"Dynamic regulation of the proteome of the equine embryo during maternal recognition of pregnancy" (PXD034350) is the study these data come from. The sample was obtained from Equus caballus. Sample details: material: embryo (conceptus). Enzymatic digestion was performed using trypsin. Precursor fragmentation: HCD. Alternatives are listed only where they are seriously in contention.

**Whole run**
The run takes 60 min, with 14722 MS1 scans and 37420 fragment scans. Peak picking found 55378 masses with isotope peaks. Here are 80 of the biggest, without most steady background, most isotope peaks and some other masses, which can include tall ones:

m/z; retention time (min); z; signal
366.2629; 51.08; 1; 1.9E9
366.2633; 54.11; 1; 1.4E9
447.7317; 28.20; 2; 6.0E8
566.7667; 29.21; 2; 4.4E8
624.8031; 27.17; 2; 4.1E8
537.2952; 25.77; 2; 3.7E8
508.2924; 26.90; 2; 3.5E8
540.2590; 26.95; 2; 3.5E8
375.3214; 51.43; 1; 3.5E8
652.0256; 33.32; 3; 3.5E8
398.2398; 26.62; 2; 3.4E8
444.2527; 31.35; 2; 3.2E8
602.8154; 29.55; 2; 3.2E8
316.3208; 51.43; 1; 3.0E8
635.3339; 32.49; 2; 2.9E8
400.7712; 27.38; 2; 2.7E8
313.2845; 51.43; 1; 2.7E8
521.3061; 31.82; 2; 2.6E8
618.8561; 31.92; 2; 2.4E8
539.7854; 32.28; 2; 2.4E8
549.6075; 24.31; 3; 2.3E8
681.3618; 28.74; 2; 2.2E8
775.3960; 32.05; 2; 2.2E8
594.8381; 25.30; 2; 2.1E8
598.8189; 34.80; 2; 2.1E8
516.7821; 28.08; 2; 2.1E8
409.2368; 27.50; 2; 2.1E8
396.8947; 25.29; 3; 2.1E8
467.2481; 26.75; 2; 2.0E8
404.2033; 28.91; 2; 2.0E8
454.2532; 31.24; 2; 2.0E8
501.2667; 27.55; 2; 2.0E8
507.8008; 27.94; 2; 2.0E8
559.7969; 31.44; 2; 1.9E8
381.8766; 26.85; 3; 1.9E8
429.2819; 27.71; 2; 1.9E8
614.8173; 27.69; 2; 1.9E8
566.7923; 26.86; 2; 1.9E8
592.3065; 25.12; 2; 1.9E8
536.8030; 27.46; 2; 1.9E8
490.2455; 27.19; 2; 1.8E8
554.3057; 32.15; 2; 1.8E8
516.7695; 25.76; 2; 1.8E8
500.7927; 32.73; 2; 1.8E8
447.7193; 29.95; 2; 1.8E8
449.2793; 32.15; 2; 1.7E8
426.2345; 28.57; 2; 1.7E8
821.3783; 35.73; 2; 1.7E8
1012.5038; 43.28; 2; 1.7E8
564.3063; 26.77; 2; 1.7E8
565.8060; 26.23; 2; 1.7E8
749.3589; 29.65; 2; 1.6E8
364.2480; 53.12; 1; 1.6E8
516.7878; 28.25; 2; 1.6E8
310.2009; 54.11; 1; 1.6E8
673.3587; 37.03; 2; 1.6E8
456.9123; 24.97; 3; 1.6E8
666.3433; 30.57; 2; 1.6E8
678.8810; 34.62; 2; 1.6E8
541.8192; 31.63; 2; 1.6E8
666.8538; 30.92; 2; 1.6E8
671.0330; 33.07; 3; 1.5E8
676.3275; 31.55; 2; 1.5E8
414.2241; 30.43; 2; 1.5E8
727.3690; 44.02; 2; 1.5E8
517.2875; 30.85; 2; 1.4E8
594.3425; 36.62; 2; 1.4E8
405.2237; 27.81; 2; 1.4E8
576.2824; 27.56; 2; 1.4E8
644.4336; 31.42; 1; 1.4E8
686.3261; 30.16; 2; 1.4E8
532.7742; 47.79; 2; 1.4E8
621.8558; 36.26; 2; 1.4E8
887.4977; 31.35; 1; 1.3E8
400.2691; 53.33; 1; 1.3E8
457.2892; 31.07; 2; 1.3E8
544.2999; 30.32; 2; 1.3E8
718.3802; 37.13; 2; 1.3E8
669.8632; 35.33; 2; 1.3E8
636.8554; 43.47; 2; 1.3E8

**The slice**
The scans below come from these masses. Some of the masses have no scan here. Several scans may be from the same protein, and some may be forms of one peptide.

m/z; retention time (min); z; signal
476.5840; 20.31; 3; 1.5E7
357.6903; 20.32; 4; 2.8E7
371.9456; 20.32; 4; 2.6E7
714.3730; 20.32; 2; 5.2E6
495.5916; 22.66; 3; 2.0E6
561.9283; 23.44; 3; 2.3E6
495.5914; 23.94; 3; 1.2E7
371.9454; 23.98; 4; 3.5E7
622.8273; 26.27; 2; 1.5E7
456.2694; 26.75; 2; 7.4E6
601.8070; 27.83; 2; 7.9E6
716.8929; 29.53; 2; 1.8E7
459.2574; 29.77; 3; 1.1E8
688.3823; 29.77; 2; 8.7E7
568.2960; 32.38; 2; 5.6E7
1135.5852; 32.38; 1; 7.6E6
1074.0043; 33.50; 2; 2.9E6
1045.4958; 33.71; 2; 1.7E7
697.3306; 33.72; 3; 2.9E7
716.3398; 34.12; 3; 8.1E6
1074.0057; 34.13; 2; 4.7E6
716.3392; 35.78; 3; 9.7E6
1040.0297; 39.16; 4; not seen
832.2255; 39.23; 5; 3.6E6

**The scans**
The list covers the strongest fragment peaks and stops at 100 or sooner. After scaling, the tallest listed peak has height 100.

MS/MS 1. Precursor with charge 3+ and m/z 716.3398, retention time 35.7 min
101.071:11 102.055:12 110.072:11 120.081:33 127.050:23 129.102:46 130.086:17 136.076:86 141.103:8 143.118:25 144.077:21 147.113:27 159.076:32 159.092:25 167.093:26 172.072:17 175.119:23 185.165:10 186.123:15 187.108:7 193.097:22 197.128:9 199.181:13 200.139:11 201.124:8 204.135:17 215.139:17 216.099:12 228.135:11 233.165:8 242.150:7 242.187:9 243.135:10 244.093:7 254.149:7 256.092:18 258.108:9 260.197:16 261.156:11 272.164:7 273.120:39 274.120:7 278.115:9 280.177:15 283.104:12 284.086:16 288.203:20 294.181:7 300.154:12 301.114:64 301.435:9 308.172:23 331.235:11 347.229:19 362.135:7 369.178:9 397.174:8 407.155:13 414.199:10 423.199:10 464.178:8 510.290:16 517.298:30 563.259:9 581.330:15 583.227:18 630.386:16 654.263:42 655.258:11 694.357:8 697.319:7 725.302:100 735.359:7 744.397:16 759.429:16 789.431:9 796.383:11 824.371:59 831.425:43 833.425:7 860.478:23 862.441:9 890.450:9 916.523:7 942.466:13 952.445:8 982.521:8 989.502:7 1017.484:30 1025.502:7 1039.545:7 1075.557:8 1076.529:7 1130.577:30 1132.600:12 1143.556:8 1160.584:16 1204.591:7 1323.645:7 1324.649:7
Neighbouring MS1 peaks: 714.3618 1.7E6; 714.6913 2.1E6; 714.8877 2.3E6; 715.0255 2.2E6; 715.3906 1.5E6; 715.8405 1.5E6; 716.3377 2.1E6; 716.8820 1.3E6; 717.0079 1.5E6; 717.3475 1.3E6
Sequence: (+57.02)-HIDC(+57.02)AAVYGNETEIGEALK
P(correct): 55%
Alternatives: H(+57.02)IDC(+57.02)AAVYGNETEIGEALK (confidence 20%)
Fragment matches for the leading candidate: y1 at 147.113, y2 at 260.197, y3 at 331.235, y5 at 517.298, y6 at 630.386, y7 at 759.429, y8 at 860.478, y9 at 989.502, y11 at 1160.584, y12 at 1323.645, b2 at 308.172, b3 at 423.199, b4 at 583.227, b5 at 654.263, b6 at 725.302, b7 at 824.371, y1-H2O at 129.102, y1-NH3 at 130.086, y2-H2O at 242.187, y11-NH3 at 1143.556, a1 at 167.093, a2 at 280.177, a7 at 796.383, internal AAV at 242.150, internal GEA at 258.108, internal GNE-H2O at 283.104, internal EIG at 300.154, internal GNE at 301.114, internal YGNE at 464.178, imm(E) at 102.055, imm(H) at 110.072, imm(Y) at 136.076, y12 iso1 at 1324.649

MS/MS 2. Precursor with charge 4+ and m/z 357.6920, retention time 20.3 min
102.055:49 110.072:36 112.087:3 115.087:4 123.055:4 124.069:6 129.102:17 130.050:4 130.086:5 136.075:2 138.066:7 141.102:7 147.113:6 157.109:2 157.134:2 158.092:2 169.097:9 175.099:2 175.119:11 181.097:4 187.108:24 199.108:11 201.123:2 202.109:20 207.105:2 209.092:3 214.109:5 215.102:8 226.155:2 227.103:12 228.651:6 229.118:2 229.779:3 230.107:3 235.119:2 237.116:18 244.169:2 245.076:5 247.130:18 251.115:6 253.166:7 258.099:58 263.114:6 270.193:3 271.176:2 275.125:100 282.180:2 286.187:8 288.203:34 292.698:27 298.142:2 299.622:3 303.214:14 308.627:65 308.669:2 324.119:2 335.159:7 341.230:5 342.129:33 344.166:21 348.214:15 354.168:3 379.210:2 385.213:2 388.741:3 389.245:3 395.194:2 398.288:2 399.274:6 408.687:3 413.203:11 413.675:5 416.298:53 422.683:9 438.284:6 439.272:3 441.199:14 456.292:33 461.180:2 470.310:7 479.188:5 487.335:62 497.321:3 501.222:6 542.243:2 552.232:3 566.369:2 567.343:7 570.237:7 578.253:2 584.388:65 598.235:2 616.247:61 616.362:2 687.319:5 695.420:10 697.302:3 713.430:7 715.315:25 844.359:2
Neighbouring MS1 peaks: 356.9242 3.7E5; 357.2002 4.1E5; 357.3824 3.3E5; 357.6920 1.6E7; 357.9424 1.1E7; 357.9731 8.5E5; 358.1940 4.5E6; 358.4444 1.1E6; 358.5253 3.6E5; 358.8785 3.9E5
Sequence: HHPEDVEPALRK
P(correct): 90%
Alternatives: n/a
Fragment matches: y1 at 147.113, y2 at 303.214, y3 at 416.298, y4 at 487.335, y4²⁺ at 244.169, y5 at 584.388, y5²⁺ at 292.698, y6 at 713.430, y10³⁺ at 385.213, b2 at 275.125, b2²⁺ at 138.066, b4 at 501.222, b4²⁺ at 251.115, b5 at 616.247, b5²⁺ at 308.627, b6 at 715.315, b7 at 844.359, b7²⁺ at 422.683, y1-H2O at 129.102, y1-NH3 at 130.086, y2-NH3 at 286.187, y3-H2O at 398.288, y3-NH3 at 399.274, y4-NH3 at 470.310, y6-H2O at 695.420, y6-H2O²⁺ at 348.214, b3-H2O at 354.168, b5-H2O at 598.235, b5-H2O²⁺ at 299.622, b6-H2O at 697.302, b7-H2O²⁺ at 413.675, a2 at 247.130, a6 at 687.319, internal PA-CO at 141.102, internal PA at 169.097, internal DV-CO at 187.108, internal PE-CO at 199.108, internal VE-CO at 201.123, internal PE-H2O at 209.092, internal DV at 215.102, internal PE at 227.103, internal VE at 229.118, internal HP at 235.119, internal ED at 245.076, internal LR at 270.193, internal PAL at 282.180, internal EPA at 298.142, internal PED-H2O at 324.119, internal ALR at 341.230, internal PED at 342.129, internal PALR at 438.284, internal PEDV at 441.199, internal HPED at 479.188, internal PEDVE at 570.237, imm(E) at 102.055, imm(H) at 110.072, imm(R-NH3) at 112.087

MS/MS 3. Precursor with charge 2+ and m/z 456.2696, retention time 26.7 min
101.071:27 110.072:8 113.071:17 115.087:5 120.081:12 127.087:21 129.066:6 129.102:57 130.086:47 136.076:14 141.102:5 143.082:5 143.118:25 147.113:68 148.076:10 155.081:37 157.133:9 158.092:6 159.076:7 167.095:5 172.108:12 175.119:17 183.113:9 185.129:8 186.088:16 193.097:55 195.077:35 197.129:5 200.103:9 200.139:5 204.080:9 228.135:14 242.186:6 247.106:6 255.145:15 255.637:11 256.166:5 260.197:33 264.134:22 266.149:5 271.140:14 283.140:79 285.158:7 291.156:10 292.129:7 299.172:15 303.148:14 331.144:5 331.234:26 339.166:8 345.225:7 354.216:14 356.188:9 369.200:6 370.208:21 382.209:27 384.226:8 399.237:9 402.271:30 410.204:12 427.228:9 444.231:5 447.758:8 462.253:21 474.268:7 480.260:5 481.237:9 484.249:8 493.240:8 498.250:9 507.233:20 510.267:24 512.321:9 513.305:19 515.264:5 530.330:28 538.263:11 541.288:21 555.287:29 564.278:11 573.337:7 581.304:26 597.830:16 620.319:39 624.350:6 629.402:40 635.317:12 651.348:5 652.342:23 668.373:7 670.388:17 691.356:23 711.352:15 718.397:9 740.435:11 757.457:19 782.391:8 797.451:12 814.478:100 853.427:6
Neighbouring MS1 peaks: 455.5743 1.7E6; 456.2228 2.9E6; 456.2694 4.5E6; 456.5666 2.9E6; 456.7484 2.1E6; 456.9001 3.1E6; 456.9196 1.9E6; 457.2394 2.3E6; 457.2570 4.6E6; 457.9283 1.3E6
Sequence: PGQVQAAIK
P(correct): 99%
Alternatives: n/a
Fragment matches: y1 at 147.113, y2 at 260.197, y3 at 331.234, y4 at 402.271, y5 at 530.330, y6 at 629.402, y7 at 757.457, y8 at 814.478, b2 at 155.081, b3 at 283.140, b4 at 382.209, b5 at 510.267, b6 at 581.304, b7 at 652.342, y1-H2O at 129.102, y1-NH3 at 130.086, y2-H2O at 242.186, y5-NH3 at 513.305, y7-NH3 at 740.435, y8-NH3 at 797.451, b5-NH3 at 493.240, b6-NH3 at 564.278, b7-NH3 at 635.317, a2 at 127.087, a3 at 255.145, a4 at 354.216, a7 at 624.350, prec-NH3²⁺ at 447.758, internal AA-CO at 115.087, internal AA at 143.082, internal AI-CO at 157.133, internal GQ-CO at 158.092, internal QA-CO at 172.108, internal AI at 185.129, internal GQ at 186.088, internal QA at 200.103, internal QV-CO at 200.139, internal QV at 228.135, internal AAI at 256.166, internal QAA at 271.140, internal GQV at 285.158, internal VQA at 299.172, internal VQAA at 370.208, internal QAAI at 384.226, internal QVQA at 427.228, imm(Q) at 101.071

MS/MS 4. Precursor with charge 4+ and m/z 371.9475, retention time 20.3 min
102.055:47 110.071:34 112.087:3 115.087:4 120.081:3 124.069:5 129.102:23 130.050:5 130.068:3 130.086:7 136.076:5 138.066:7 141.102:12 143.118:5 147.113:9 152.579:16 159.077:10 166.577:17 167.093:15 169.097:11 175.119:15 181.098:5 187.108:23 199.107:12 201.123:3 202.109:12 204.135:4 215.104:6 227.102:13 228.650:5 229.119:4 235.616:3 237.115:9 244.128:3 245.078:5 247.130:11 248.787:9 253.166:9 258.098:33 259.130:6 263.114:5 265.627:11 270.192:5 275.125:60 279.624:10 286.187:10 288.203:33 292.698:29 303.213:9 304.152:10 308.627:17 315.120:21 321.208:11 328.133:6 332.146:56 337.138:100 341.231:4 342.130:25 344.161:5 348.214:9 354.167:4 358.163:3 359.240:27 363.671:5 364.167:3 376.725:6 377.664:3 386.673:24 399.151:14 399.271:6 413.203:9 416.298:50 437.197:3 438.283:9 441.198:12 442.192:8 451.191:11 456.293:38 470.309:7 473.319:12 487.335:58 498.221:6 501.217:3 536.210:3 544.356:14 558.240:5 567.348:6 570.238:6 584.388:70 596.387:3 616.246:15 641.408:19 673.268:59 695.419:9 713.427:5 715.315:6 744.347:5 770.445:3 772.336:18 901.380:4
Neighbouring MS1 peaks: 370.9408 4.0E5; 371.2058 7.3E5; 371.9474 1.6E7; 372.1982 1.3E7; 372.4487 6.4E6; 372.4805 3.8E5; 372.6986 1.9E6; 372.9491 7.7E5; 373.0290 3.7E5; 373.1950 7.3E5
Sequence: HH(+57.02)PEDVEPALRK
P(correct): 25%
Alternatives: (+57.02)-HHPEDVEPALRK (confidence 20%); H(+57.02)HPEDVEPALRK (confidence 20%); HHPE(+57.02)DVEPALRK (confidence 5%)
Fragment matches for the leading candidate: y1 at 147.113, y2 at 303.213, y3 at 416.298, y4 at 487.335, y5 at 584.388, y5²⁺ at 292.698, y6 at 713.427, b2 at 332.146, b2²⁺ at 166.577, b3²⁺ at 215.104, b4 at 558.240, b4²⁺ at 279.624, b5 at 673.268, b5²⁺ at 337.138, b6 at 772.336, b6²⁺ at 386.673, b7 at 901.380, b7²⁺ at 451.191, y1-H2O at 129.102, y1-NH3 at 130.086, y2-NH3 at 286.187, y3-NH3 at 399.271, y4-NH3 at 470.309, y6-H2O at 695.419, y6-H2O²⁺ at 348.214, b5-H2O²⁺ at 328.133, b6-H2O²⁺ at 377.664, b7-H2O²⁺ at 442.192, a2 at 304.152, a6 at 744.347, internal PA-CO at 141.102, internal PA at 169.097, internal PE-CO at 199.107, internal VE-CO at 201.123, internal PE at 227.102, internal VE at 229.119, internal ED at 245.078, internal LR at 270.192, internal ALR at 341.231, internal PED at 342.130, internal PALR at 438.283, internal PEDV at 441.198, internal H(+57.02)PED at 536.210, internal PEDVE at 570.238, imm(E) at 102.055, imm(H) at 110.071, imm(R-NH3) at 112.087

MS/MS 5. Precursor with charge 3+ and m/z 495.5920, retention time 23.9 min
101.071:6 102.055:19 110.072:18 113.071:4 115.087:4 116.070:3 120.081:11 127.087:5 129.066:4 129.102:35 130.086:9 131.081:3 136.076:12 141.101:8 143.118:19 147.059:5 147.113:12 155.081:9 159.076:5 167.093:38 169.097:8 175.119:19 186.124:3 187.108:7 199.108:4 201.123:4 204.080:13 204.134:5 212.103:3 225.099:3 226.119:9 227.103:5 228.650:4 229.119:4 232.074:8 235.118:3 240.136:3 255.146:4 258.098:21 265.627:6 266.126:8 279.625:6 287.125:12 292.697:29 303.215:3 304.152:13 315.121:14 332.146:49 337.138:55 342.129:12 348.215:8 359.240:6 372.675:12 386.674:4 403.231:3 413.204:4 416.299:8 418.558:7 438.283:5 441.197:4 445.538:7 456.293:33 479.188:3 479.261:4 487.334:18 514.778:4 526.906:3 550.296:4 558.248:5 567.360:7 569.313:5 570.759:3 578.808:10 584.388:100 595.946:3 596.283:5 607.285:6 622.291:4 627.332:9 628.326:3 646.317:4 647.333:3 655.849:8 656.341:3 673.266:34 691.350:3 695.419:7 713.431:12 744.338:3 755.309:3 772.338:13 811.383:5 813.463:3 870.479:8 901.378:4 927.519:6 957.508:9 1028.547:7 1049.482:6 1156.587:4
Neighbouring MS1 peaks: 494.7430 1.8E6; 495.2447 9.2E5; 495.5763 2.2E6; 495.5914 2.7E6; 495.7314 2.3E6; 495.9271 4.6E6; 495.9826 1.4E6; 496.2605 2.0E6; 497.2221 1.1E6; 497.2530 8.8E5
Sequence: HH(+57.02)PEDVEPALRK
P(correct): 30%
Alternatives: (+57.02)-HHPEDVEPALRK (confidence 25%); H(+57.02)HPEDVEPALRK (confidence 20%)
Fragment matches for the leading candidate: y1 at 147.113, y2 at 303.215, y3 at 416.299, y4 at 487.334, y5 at 584.388, y5²⁺ at 292.697, y6 at 713.431, y8 at 927.519, b2 at 332.146, b4 at 558.248, b4²⁺ at 279.625, b5 at 673.266, b5²⁺ at 337.138, b6 at 772.338, b6²⁺ at 386.674, b7 at 901.378, y1-H2O at 129.102, y1-NH3 at 130.086, y5-NH3 at 567.360, y6-H2O at 695.419, y6-H2O²⁺ at 348.215, a2 at 304.152, a6 at 744.338, internal PA-CO at 141.101, internal PA at 169.097, internal PE-CO at 199.108, internal VE-CO at 201.123, internal PE at 227.103, internal VE at 229.119, internal PED at 342.129, internal PALR at 438.283, internal PEDV at 441.197, imm(E) at 102.055, imm(H) at 110.072

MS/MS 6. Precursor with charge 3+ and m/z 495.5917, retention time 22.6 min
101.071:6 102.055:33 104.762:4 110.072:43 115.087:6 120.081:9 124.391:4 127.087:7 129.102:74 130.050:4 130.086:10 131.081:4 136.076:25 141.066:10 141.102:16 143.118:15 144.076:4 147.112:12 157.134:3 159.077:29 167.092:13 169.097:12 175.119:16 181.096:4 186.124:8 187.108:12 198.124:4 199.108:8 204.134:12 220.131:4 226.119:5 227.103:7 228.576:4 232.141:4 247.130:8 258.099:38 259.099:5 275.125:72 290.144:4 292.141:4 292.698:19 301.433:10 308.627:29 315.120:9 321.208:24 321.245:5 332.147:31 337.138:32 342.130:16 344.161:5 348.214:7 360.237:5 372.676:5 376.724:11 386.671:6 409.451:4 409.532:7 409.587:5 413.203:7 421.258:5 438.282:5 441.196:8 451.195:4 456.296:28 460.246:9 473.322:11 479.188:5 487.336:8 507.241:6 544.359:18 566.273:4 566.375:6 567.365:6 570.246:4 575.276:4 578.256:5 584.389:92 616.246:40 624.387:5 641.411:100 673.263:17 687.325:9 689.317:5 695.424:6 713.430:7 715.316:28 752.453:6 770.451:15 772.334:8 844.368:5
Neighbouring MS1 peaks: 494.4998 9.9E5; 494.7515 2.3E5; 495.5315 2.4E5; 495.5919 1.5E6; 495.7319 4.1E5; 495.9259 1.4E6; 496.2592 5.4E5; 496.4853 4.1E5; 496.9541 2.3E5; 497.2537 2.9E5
Sequence: HHPEDVE(+57.02)PALRK
P(correct): 20%
Alternatives: HHPED(+57.02)VEPALRK (confidence 20%); HHPE(+57.02)DVEPALRK (confidence 15%); HH(+57.02)PEDVEPALRK (confidence 5%)
Fragment matches for the leading candidate: y1 at 147.112, y4 at 487.336, y5 at 584.389, y5²⁺ at 292.698, y6 at 770.451, b2 at 275.125, b5 at 616.246, b5²⁺ at 308.627, b6 at 715.316, b7²⁺ at 451.195, y1-H2O at 129.102, y1-NH3 at 130.086, y5-NH3 at 567.365, y6-H2O²⁺ at 376.724, a2 at 247.130, a6 at 687.325, internal PED at 342.130, internal PALR at 438.282, internal PEDV at 441.196, internal HPED at 479.188, imm(E) at 102.055, imm(H) at 110.072

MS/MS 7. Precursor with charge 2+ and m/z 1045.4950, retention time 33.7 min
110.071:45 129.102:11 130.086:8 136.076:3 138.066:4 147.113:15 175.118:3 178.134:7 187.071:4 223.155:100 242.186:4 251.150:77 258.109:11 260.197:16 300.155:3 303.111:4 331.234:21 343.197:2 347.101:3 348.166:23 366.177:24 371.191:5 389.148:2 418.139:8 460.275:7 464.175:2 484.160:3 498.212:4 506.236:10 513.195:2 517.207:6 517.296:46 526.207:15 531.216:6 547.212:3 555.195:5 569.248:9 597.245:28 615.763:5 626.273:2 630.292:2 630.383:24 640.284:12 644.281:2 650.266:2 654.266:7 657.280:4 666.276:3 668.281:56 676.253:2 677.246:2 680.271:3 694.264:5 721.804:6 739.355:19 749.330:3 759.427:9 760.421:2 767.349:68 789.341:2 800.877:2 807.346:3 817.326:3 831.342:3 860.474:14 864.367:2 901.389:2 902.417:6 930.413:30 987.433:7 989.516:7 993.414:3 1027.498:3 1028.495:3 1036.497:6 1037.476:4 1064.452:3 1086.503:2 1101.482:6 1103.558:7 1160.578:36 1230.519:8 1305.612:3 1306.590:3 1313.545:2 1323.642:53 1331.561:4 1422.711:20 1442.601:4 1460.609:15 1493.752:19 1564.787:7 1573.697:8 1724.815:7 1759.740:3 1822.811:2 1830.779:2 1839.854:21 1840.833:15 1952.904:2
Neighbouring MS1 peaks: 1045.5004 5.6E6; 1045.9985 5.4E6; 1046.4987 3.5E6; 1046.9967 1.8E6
Sequence: HIDC(+57.02)AAVYGNETEIGEALK
P(correct): 99%
Alternatives: n/a
Fragment matches: y1 at 147.113, y2 at 260.197, y3 at 331.234, y4 at 460.275, y5 at 517.296, y6 at 630.383, y7 at 759.427, y8 at 860.474, y9 at 989.516, y10 at 1103.558, y11 at 1160.578, y12 at 1323.642, y13 at 1422.711, y14 at 1493.752, y15 at 1564.787, y16 at 1724.815, y17 at 1839.854, b2 at 251.150, b3 at 366.177, b4 at 526.207, b5 at 597.245, b6 at 668.281, b7 at 767.349, b8 at 930.413, b9 at 987.433, b10 at 1101.482, b11 at 1230.519, b11²⁺ at 615.763, b12 at 1331.561, b13 at 1460.609, b14 at 1573.697, b17 at 1830.779, y1-H2O at 129.102, y1-NH3 at 130.086, y2-H2O at 242.186, y17-NH3 at 1822.811, b3-H2O at 348.166, b6-H2O at 650.266, b12-H2O²⁺ at 657.280, b13-H2O at 1442.601, b13-H2O²⁺ at 721.804, b15-NH3²⁺ at 807.346, a2 at 223.155, a4 at 498.212, a5 at 569.248, a6 at 640.284, a7 at 739.355, a8 at 902.417, prec-H2O²⁺ at 1036.497, internal GE at 187.071, internal GEA at 258.109, internal EIG at 300.155, internal C(+57.02)AA at 303.111, internal DC(+57.02)A at 347.101, internal IGEA at 371.191, internal IDC(+57.02) at 389.148, internal DC(+57.02)AA at 418.139, internal YGNE at 464.175, imm(H) at 110.071, imm(Y) at 136.076

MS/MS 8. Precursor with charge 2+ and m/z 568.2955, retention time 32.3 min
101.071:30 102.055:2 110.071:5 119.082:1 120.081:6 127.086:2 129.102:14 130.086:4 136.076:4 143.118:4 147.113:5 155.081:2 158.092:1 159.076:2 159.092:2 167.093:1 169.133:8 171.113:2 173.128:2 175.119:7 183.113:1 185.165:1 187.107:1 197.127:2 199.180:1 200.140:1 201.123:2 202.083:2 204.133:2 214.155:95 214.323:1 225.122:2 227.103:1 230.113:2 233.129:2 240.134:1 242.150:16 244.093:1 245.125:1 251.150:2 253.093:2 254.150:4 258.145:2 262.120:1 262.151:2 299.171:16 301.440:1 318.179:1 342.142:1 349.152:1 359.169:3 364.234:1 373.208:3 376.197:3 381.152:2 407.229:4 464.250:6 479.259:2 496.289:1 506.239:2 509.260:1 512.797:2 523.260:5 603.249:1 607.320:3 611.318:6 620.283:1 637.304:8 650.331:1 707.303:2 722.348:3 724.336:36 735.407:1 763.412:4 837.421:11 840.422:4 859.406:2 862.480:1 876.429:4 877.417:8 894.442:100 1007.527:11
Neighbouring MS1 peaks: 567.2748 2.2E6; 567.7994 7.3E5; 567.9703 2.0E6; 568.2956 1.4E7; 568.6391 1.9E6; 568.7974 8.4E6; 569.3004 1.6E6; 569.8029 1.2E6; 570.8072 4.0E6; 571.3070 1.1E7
Sequence: (+57.02)-ALGLSNFNSR
P(correct): 85%
Alternatives: n/a
Fragment matches: y1 at 175.119, y2 at 262.151, y3 at 376.197, y4 at 523.260, y5 at 637.304, y6 at 724.336, y7 at 837.421, y8 at 894.442, y9 at 1007.527, b2 at 242.150, b3 at 299.171, y1-NH3 at 158.092, y2-NH3 at 245.125, y3-NH3 at 359.169, y4-NH3 at 506.239, y5-NH3 at 620.283, y8-H2O at 876.429, y8-NH3 at 877.417, a1 at 101.071, a2 at 214.155, internal LG-CO at 143.118, internal LG at 171.113, internal LS-CO at 173.128, internal LS-H2O at 183.113, internal LS at 201.123, internal SN at 202.083, internal GLS-H2O at 240.134, internal GLS at 258.145, internal NF at 262.120, internal SNF at 349.152, imm(F) at 120.081

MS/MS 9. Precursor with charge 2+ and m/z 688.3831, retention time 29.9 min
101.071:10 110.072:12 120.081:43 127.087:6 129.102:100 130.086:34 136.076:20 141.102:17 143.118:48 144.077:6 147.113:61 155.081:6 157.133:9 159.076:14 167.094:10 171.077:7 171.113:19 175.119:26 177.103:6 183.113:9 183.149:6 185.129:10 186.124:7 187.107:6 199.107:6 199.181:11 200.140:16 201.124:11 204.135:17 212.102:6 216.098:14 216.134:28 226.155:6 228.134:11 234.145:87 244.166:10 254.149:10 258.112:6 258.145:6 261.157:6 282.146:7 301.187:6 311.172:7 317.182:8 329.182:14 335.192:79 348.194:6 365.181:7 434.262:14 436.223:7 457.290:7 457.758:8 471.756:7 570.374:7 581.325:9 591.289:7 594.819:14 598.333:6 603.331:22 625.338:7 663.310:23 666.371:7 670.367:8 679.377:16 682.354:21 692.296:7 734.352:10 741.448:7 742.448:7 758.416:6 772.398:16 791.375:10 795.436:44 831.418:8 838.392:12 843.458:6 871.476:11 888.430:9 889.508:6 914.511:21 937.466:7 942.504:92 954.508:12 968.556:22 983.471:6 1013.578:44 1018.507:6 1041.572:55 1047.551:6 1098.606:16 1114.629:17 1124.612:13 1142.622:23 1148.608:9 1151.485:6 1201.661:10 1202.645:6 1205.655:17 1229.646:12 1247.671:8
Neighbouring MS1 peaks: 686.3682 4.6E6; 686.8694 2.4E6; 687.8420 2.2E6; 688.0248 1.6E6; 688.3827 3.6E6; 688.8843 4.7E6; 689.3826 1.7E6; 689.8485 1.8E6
Sequence: AVPREELFVTSK
P(correct): 99%
Alternatives: n/a
Fragment matches: y1 at 147.113, y2 at 234.145, y3 at 335.192, y4 at 434.262, y5 at 581.325, y10 at 1205.655, y10²⁺ at 603.331, b2 at 171.113, b6 at 682.354, b7 at 795.436, b8 at 942.504, b8²⁺ at 471.756, b9 at 1041.572, b10 at 1142.622, b11 at 1229.646, y1-H2O at 129.102, y1-NH3 at 130.086, y2-H2O at 216.134, y3-H2O at 317.182, y10-NH3²⁺ at 594.819, b10-H2O at 1124.612, a2 at 143.118, a8 at 914.511, a9 at 1013.578, a10 at 1114.629, a11 at 1201.661, prec-H2O²⁺ at 679.377, internal VT-H2O at 183.113, internal VT at 201.124, internal FVT at 348.194, internal PREELF at 772.398, imm(F) at 120.081

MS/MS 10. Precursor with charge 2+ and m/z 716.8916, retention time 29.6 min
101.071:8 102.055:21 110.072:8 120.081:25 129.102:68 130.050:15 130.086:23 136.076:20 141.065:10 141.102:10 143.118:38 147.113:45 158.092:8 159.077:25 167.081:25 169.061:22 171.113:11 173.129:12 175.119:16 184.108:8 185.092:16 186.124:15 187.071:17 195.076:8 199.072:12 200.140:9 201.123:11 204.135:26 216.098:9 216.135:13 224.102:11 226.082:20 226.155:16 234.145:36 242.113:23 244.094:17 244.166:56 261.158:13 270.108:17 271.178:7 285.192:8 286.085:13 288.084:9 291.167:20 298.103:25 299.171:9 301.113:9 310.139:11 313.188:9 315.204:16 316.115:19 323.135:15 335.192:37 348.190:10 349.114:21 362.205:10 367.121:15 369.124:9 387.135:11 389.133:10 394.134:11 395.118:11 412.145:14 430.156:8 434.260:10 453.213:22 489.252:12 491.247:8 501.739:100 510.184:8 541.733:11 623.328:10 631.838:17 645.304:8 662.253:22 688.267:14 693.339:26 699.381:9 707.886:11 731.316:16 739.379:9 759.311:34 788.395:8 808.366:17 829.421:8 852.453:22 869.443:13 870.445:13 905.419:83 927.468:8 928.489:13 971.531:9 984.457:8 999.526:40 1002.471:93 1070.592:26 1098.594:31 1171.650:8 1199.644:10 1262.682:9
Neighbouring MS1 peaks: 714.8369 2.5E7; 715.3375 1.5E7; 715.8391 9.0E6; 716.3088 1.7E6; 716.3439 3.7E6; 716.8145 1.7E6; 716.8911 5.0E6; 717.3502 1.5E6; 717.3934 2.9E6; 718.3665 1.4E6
Sequence: AVPRE(+57.02)ELFVTSK
P(correct): 35%
Alternatives: AVPREE(+57.02)LFVTSK (confidence 35%)
Fragment matches for the leading candidate: y1 at 147.113, y2 at 234.145, y3 at 335.192, y4 at 434.260, y10 at 1262.682, y10²⁺ at 631.838, b2 at 171.113, b6 at 739.379, b7 at 852.453, b8 at 999.526, b9 at 1098.594, b10 at 1199.644, y1-H2O at 129.102, y1-NH3 at 130.086, y2-H2O at 216.135, y10-NH3²⁺ at 623.328, a2 at 143.118, a8 at 971.531, a9 at 1070.592, a10 at 1171.650, prec-H2O²⁺ at 707.886, internal FVT at 348.190, internal PRE(+57.02)ELF at 829.421, imm(E) at 102.055, imm(F) at 120.081

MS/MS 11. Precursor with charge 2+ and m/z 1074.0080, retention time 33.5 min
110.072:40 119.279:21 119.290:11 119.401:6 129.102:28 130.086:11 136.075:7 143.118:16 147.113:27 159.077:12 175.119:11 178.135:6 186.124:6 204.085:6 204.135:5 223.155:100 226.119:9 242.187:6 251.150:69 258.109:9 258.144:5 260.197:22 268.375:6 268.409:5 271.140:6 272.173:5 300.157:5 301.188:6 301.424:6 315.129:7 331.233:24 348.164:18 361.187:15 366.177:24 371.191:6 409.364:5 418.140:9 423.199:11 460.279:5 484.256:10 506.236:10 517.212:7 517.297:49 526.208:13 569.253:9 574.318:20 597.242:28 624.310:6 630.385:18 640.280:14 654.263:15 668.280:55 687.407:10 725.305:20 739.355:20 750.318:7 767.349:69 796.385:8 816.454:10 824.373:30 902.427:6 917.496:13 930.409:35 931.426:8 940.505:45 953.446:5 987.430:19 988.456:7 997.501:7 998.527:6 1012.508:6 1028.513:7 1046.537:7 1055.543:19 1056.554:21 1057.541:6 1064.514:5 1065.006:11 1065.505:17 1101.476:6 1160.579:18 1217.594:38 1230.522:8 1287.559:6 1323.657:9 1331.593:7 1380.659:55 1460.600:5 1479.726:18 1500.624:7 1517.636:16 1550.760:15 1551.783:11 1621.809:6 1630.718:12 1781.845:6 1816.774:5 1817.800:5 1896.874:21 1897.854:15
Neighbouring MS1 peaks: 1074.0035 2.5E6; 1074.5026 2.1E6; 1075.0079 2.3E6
Compared with scan 7, this peptide measures about 57.03 Da heavier. Recurring here: scan 7's b10, b11, y1, y2, y3, y4, y5 and y6. Shifted by that mass: that scan's b13 to 1517.636, b14 to 1630.718, y7 to 816.454, y8 to 917.496, y9 to 1046.537.
Sequence: HIDC(+57.02)AAVYGNETE(+57.02)IGEALK
P(correct): 75%
Alternatives: n/a
Fragment matches: y1 at 147.113, y2 at 260.197, y3 at 331.233, y4 at 460.279, y5 at 517.297, y6 at 630.385, y7 at 816.454, y8 at 917.496, y9 at 1046.537, y10 at 1160.579, y11 at 1217.594, y12 at 1380.659, y13 at 1479.726, y14 at 1550.760, y15 at 1621.809, y16 at 1781.845, y17 at 1896.874, b2 at 251.150, b3 at 366.177, b4 at 526.208, b5 at 597.242, b6 at 668.280, b7 at 767.349, b8 at 930.409, b9 at 987.430, b10 at 1101.476, b11 at 1230.522, b13 at 1517.636, b14 at 1630.718, b16 at 1816.774, y1-H2O at 129.102, y1-NH3 at 130.086, y2-H2O at 242.187, y9-H2O at 1028.513, b3-H2O at 348.164, b13-NH3 at 1500.624, b13-H2O²⁺ at 750.318, a2 at 223.155, a5 at 569.253, a7 at 739.355, prec-H2O²⁺ at 1065.006, prec-NH3²⁺ at 1065.505, internal GEA at 258.109, internal E(+57.02)I at 300.157, internal IGEA at 371.191, internal DC(+57.02)AA at 418.140, imm(H) at 110.072, imm(Y) at 136.075

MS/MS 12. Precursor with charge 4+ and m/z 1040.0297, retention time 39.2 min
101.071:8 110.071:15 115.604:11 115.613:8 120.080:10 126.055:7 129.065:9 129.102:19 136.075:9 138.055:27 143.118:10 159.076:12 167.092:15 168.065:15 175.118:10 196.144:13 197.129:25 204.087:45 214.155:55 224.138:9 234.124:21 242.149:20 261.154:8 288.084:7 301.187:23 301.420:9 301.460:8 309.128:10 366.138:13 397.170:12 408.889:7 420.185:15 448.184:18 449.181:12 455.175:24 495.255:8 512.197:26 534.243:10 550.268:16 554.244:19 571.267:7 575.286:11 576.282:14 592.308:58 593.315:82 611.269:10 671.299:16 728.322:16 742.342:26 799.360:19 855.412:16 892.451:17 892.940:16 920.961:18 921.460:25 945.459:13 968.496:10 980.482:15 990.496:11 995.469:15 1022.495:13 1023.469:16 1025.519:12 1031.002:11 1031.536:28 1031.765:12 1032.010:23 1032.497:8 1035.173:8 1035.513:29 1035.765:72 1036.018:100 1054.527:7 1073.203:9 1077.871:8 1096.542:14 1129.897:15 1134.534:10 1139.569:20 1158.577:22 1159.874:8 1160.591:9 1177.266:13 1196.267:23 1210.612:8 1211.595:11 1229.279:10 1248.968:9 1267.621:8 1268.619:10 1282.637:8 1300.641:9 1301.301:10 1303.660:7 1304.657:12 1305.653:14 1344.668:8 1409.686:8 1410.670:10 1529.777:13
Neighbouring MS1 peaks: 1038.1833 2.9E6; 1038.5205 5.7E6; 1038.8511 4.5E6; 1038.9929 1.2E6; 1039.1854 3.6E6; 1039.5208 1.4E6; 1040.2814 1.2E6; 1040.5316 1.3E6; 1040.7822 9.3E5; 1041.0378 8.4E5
Sequence: QIDDVLSVASVRPAVLQVEC(+57.02)H(+57.02)PYLAQNELIAHC(+57.02)QAR
P(correct): 15%
Alternatives: QIDDVLSVASVRPAVLQVE(+57.02)C(+57.02)HPYLAQNELIAHC(+57.02)QAR (confidence 10%)
Fragment matches for the leading candidate: y1 at 175.118, y4 at 534.243, y5 at 671.299, y6 at 742.342, y7 at 855.412, y8 at 968.496, y10 at 1211.595, y12 at 1410.670, y15²⁺ at 892.451, y28³⁺ at 1096.542, y30³⁺ at 1158.577, y31³⁺ at 1196.267, y32³⁺ at 1229.279, y33³⁺ at 1267.621, b2 at 242.149, b5 at 571.267, b34³⁺ at 1304.657, y16-H2O²⁺ at 980.482, y22-H2O²⁺ at 1344.668, b2-H2O at 224.138, b4-NH3 at 455.175, b5-NH3 at 554.244, a1 at 101.071, a2 at 214.155, prec-H2O⁴⁺ at 1035.513, prec-NH3⁴⁺ at 1035.765, imm(H) at 110.071, imm(Y) at 136.075, prec-NH3⁴⁺ iso1 at 1036.018

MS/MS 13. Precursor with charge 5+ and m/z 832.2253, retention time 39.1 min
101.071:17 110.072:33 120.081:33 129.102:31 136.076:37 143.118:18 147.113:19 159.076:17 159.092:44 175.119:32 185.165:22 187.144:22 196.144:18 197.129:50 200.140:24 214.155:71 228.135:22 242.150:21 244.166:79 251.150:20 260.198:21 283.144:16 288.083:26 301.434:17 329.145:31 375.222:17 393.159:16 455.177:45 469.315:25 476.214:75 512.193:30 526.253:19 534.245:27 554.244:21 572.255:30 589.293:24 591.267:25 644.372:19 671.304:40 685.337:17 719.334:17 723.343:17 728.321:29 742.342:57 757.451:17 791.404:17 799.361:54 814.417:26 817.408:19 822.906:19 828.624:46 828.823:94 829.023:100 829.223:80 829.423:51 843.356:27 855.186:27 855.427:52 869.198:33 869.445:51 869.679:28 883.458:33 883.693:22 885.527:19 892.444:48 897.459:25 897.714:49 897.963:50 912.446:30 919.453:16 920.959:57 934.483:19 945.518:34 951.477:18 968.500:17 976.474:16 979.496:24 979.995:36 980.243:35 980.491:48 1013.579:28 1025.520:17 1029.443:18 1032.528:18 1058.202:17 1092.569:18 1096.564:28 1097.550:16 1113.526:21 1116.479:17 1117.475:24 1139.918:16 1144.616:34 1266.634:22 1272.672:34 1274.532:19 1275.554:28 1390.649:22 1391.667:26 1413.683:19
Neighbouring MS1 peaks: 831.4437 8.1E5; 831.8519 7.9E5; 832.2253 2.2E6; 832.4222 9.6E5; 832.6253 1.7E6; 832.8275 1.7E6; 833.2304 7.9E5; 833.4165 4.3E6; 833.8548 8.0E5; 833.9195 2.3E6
Sequence: QIDDVLSVASVRPAVLQVEC(+57.02)H(+57.02)PYLAQNELIAHC(+57.02)QAR
P(correct): 15%
Alternatives: QIDDVLSVASVRPAVLQVE(+57.02)C(+57.02)HPYLAQNELIAHC(+57.02)QAR (confidence 10%)
Fragment matches for the leading candidate: y1 at 175.119, y4 at 534.245, y5 at 671.304, y6 at 742.342, y7 at 855.427, y8 at 968.500, y9 at 1097.550, y15²⁺ at 892.444, y28³⁺ at 1096.564, b2 at 242.150, y8-NH3 at 951.477, y16-H2O²⁺ at 980.491, b4-NH3 at 455.177, b5-NH3 at 554.244, a1 at 101.071, a2 at 214.155, prec-H2O⁵⁺ at 828.624, prec-NH3⁵⁺ at 828.823, imm(H) at 110.072, imm(Y) at 136.076, prec-NH3⁵⁺ iso1 at 829.023, prec-NH3⁵⁺ iso2 at 829.223, prec-NH3⁵⁺ iso3 at 829.423

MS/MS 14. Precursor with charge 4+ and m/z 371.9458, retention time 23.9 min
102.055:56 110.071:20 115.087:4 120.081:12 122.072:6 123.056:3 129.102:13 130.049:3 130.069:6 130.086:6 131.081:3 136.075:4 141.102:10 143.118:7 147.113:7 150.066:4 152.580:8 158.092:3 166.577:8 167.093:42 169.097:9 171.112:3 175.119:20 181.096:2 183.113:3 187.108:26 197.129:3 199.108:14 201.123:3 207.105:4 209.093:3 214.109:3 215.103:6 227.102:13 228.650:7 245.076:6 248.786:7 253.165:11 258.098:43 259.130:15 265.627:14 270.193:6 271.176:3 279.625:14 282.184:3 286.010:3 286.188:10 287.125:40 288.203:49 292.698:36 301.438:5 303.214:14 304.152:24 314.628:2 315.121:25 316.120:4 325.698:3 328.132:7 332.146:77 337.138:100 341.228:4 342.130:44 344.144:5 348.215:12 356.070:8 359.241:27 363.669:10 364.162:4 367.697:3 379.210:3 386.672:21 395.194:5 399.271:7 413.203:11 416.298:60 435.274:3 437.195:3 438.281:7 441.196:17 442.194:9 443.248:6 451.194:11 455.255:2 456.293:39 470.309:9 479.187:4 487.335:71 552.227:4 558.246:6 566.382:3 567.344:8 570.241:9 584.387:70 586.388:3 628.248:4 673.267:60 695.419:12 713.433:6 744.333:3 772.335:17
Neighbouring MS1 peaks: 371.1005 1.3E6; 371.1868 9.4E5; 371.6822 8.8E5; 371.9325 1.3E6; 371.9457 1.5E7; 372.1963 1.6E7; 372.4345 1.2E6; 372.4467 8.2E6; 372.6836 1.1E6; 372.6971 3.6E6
Sequence: HH(+57.02)PEDVEPALRK
P(correct): 25%
Alternatives: (+57.02)-HHPEDVEPALRK (confidence 25%); H(+57.02)HPEDVEPALRK (confidence 20%)
Fragment matches for the leading candidate: y1 at 147.113, y2 at 303.214, y3 at 416.298, y4 at 487.335, y5 at 584.387, y5²⁺ at 292.698, y6 at 713.433, b2 at 332.146, b2²⁺ at 166.577, b3²⁺ at 215.103, b4 at 558.246, b4²⁺ at 279.625, b5 at 673.267, b5²⁺ at 337.138, b6 at 772.335, b6²⁺ at 386.672, b7²⁺ at 451.194, y1-H2O at 129.102, y1-NH3 at 130.086, y2-NH3 at 286.188, y3-NH3 at 399.271, y4-NH3 at 470.309, y6-H2O at 695.419, y6-H2O²⁺ at 348.215, b5-H2O²⁺ at 328.132, a2 at 304.152, internal PA-CO at 141.102, internal PA at 169.097, internal PE-CO at 199.108, internal PE-H2O at 209.093, internal PE at 227.102, internal ED at 245.076, internal LR at 270.193, internal PAL at 282.184, internal ALR at 341.228, internal PED at 342.130, internal EDV at 344.144, internal PALR at 438.281, internal PEDV at 441.196, internal PEDVE at 570.241, imm(E) at 102.055, imm(H) at 110.071

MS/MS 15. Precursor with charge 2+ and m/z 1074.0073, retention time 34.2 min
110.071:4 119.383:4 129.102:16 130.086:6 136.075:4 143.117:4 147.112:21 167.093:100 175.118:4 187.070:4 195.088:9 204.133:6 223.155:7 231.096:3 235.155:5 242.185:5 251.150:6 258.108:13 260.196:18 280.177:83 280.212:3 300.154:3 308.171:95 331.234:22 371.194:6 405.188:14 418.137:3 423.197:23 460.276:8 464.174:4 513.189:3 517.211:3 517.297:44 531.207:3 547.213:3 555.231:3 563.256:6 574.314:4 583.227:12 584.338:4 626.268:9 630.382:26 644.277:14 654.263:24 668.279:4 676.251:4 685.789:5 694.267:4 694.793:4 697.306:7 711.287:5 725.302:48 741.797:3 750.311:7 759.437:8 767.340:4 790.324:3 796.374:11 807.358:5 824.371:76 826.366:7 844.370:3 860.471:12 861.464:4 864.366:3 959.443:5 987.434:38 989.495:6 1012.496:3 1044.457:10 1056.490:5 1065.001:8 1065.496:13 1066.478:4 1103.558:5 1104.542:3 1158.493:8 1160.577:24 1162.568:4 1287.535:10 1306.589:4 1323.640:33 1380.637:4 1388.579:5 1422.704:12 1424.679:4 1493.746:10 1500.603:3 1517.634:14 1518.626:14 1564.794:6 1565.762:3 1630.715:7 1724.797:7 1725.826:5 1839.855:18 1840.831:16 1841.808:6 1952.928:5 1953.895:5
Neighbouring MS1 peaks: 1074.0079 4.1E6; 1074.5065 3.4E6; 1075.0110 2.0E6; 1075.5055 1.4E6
Against scan 7, this peptide measures about 57.02 Da heavier. Shared peaks include that scan's y10, y11, y12, y13, y14, y15, y16 and y17. Shifted by that mass: scan 7's b2 to 308.171, b3 to 423.197, b4 to 583.227, b5 to 654.263, b6 to 725.302.
Sequence: H(+57.02)IDC(+57.02)AAVYGNETEIGEALK
P(correct): 85%
Alternatives: (+57.02)-HIDC(+57.02)AAVYGNETEIGEALK (confidence 5%)
Fragment matches for the leading candidate: y1 at 147.112, y2 at 260.196, y3 at 331.234, y4 at 460.276, y5 at 517.297, y6 at 630.382, y8 at 860.471, y10 at 1103.558, y11 at 1160.577, y12 at 1323.640, y13 at 1422.704, y14 at 1493.746, y15 at 1564.794, y16 at 1724.797, y17 at 1839.855, y18 at 1952.928, b2 at 308.171, b3 at 423.197, b4 at 583.227, b5 at 654.263, b6 at 725.302, b7 at 824.371, b8 at 987.434, b9 at 1044.457, b10 at 1158.493, b11 at 1287.535, b11²⁺ at 644.277, b12 at 1388.579, b12²⁺ at 694.793, b13 at 1517.634, b14 at 1630.715, b15²⁺ at 844.370, y1-H2O at 129.102, y1-NH3 at 130.086, y2-H2O at 242.185, b3-H2O at 405.188, b12-H2O²⁺ at 685.789, b13-NH3 at 1500.603, b13-H2O²⁺ at 750.311, a1 at 167.093, a2 at 280.177, a4 at 555.231, a5 at 626.268, a6 at 697.306, a7 at 796.374, a8 at 959.443, prec-H2O²⁺ at 1065.001, prec-NH3²⁺ at 1065.496, internal GE at 187.070, internal ET at 231.096, internal GEA at 258.108, internal EIG at 300.154, internal IGEA at 371.194, internal DC(+57.02)AA at 418.137, internal YGNE at 464.174, imm(H) at 110.071, imm(Y) at 136.075, b13 iso1 at 1518.626

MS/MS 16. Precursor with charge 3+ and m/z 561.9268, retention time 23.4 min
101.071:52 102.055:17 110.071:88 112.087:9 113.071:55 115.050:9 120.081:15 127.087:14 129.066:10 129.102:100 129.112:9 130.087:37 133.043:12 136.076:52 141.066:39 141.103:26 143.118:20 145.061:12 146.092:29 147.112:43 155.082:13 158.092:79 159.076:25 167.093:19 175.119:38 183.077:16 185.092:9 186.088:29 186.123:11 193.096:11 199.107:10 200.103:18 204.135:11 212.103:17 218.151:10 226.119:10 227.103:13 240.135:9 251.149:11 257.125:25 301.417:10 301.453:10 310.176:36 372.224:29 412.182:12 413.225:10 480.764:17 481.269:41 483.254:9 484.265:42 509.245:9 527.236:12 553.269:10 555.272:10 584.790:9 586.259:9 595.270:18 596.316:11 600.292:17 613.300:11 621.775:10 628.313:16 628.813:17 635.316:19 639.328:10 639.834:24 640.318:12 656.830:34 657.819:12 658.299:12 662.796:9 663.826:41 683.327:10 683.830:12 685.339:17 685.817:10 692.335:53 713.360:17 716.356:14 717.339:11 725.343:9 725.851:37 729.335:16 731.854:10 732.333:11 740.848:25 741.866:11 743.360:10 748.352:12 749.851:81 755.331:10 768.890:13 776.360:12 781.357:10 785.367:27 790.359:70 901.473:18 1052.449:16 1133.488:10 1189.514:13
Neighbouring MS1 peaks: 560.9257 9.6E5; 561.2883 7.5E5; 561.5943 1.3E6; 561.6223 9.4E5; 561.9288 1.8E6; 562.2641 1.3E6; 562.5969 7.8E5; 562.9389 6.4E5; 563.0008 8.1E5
Sequence: NADGTVRYD(+57.02)STHYK
P(correct): 55%
Alternatives: n/a
Fragment matches: y1 at 147.112, y2 at 310.176, y5 at 635.316, y9²⁺ at 613.300, y10²⁺ at 663.826, y11²⁺ at 692.335, y12²⁺ at 749.851, y13²⁺ at 785.367, b2 at 186.088, y1-H2O at 129.102, y1-NH3 at 130.087, y11-H2O²⁺ at 683.327, y11-NH3²⁺ at 683.830, y12-H2O²⁺ at 740.848, y13-H2O²⁺ at 776.360, a2 at 158.092, imm(H) at 110.071, imm(R-NH3) at 112.087, imm(R) at 129.112, imm(Y) at 136.076

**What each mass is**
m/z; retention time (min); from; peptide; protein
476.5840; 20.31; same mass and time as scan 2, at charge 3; HHPEDVEPALRK; AKR1A1
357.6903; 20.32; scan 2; HHPEDVEPALRK; AKR1A1
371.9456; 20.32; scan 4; HH(+57.02)PEDVEPALRK (only a guess); AKR1A1, if the peptide is right
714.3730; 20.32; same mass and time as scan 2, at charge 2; HHPEDVEPALRK; AKR1A1
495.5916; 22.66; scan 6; HHPEDVE(+57.02)PALRK (only a guess); AKR1A1, if the peptide is right
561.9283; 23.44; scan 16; NADGTVRYD(+57.02)STHYK (uncertain); AKR1A1, if the peptide is right
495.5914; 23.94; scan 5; HH(+57.02)PEDVEPALRK (only a guess); AKR1A1, if the peptide is right
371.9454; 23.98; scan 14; HH(+57.02)PEDVEPALRK (only a guess); AKR1A1, if the peptide is right
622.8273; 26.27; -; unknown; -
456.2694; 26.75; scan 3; PGQVQAAIK; AKR1A1
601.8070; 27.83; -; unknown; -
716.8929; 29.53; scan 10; AVPRE(+57.02)ELFVTSK (only a guess); AKR1A1, if the peptide is right
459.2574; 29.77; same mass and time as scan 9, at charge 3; AVPREELFVTSK; AKR1A1
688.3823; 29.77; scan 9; AVPREELFVTSK; AKR1A1
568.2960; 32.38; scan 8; (+57.02)-ALGLSNFNSR; AKR1A1
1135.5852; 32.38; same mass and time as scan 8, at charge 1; (+57.02)-ALGLSNFNSR; AKR1A1
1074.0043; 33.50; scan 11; HIDC(+57.02)AAVYGNETE(+57.02)IGEALK (uncertain); AKR1A1, if the peptide is right
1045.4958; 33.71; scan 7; HIDC(+57.02)AAVYGNETEIGEALK; AKR1A1
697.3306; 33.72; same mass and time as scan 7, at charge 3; HIDC(+57.02)AAVYGNETEIGEALK; AKR1A1
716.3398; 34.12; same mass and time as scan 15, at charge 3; H(+57.02)IDC(+57.02)AAVYGNETEIGEALK (site uncertain); AKR1A1
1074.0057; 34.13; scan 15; H(+57.02)IDC(+57.02)AAVYGNETEIGEALK (site uncertain); AKR1A1
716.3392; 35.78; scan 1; (+57.02)-HIDC(+57.02)AAVYGNETEIGEALK (uncertain); AKR1A1, if the peptide is right
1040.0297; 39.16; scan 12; QIDDVLSVASVRPAVLQVEC(+57.02)H(+57.02)PYLAQNELIAHC(+57.02)QAR (only a guess); AKR1A1, if the peptide is right
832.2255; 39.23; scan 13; QIDDVLSVASVRPAVLQVEC(+57.02)H(+57.02)PYLAQNELIAHC(+57.02)QAR (only a guess); AKR1A1, if the peptide is right

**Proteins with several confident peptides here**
- Scans 2, 3, 7, 8, 9 and 15: 5 peptides of Aldo-keto reductase family 1 member A1 (AKR1A1, K9K2L1). These scans cover residues 25-33, 42-60, 68-79, 85-96 and 157-166 of its 324 residues. Scans 1, 4, 5, 6, 10, 11, 12, 13, 14 and 16 may belong here too.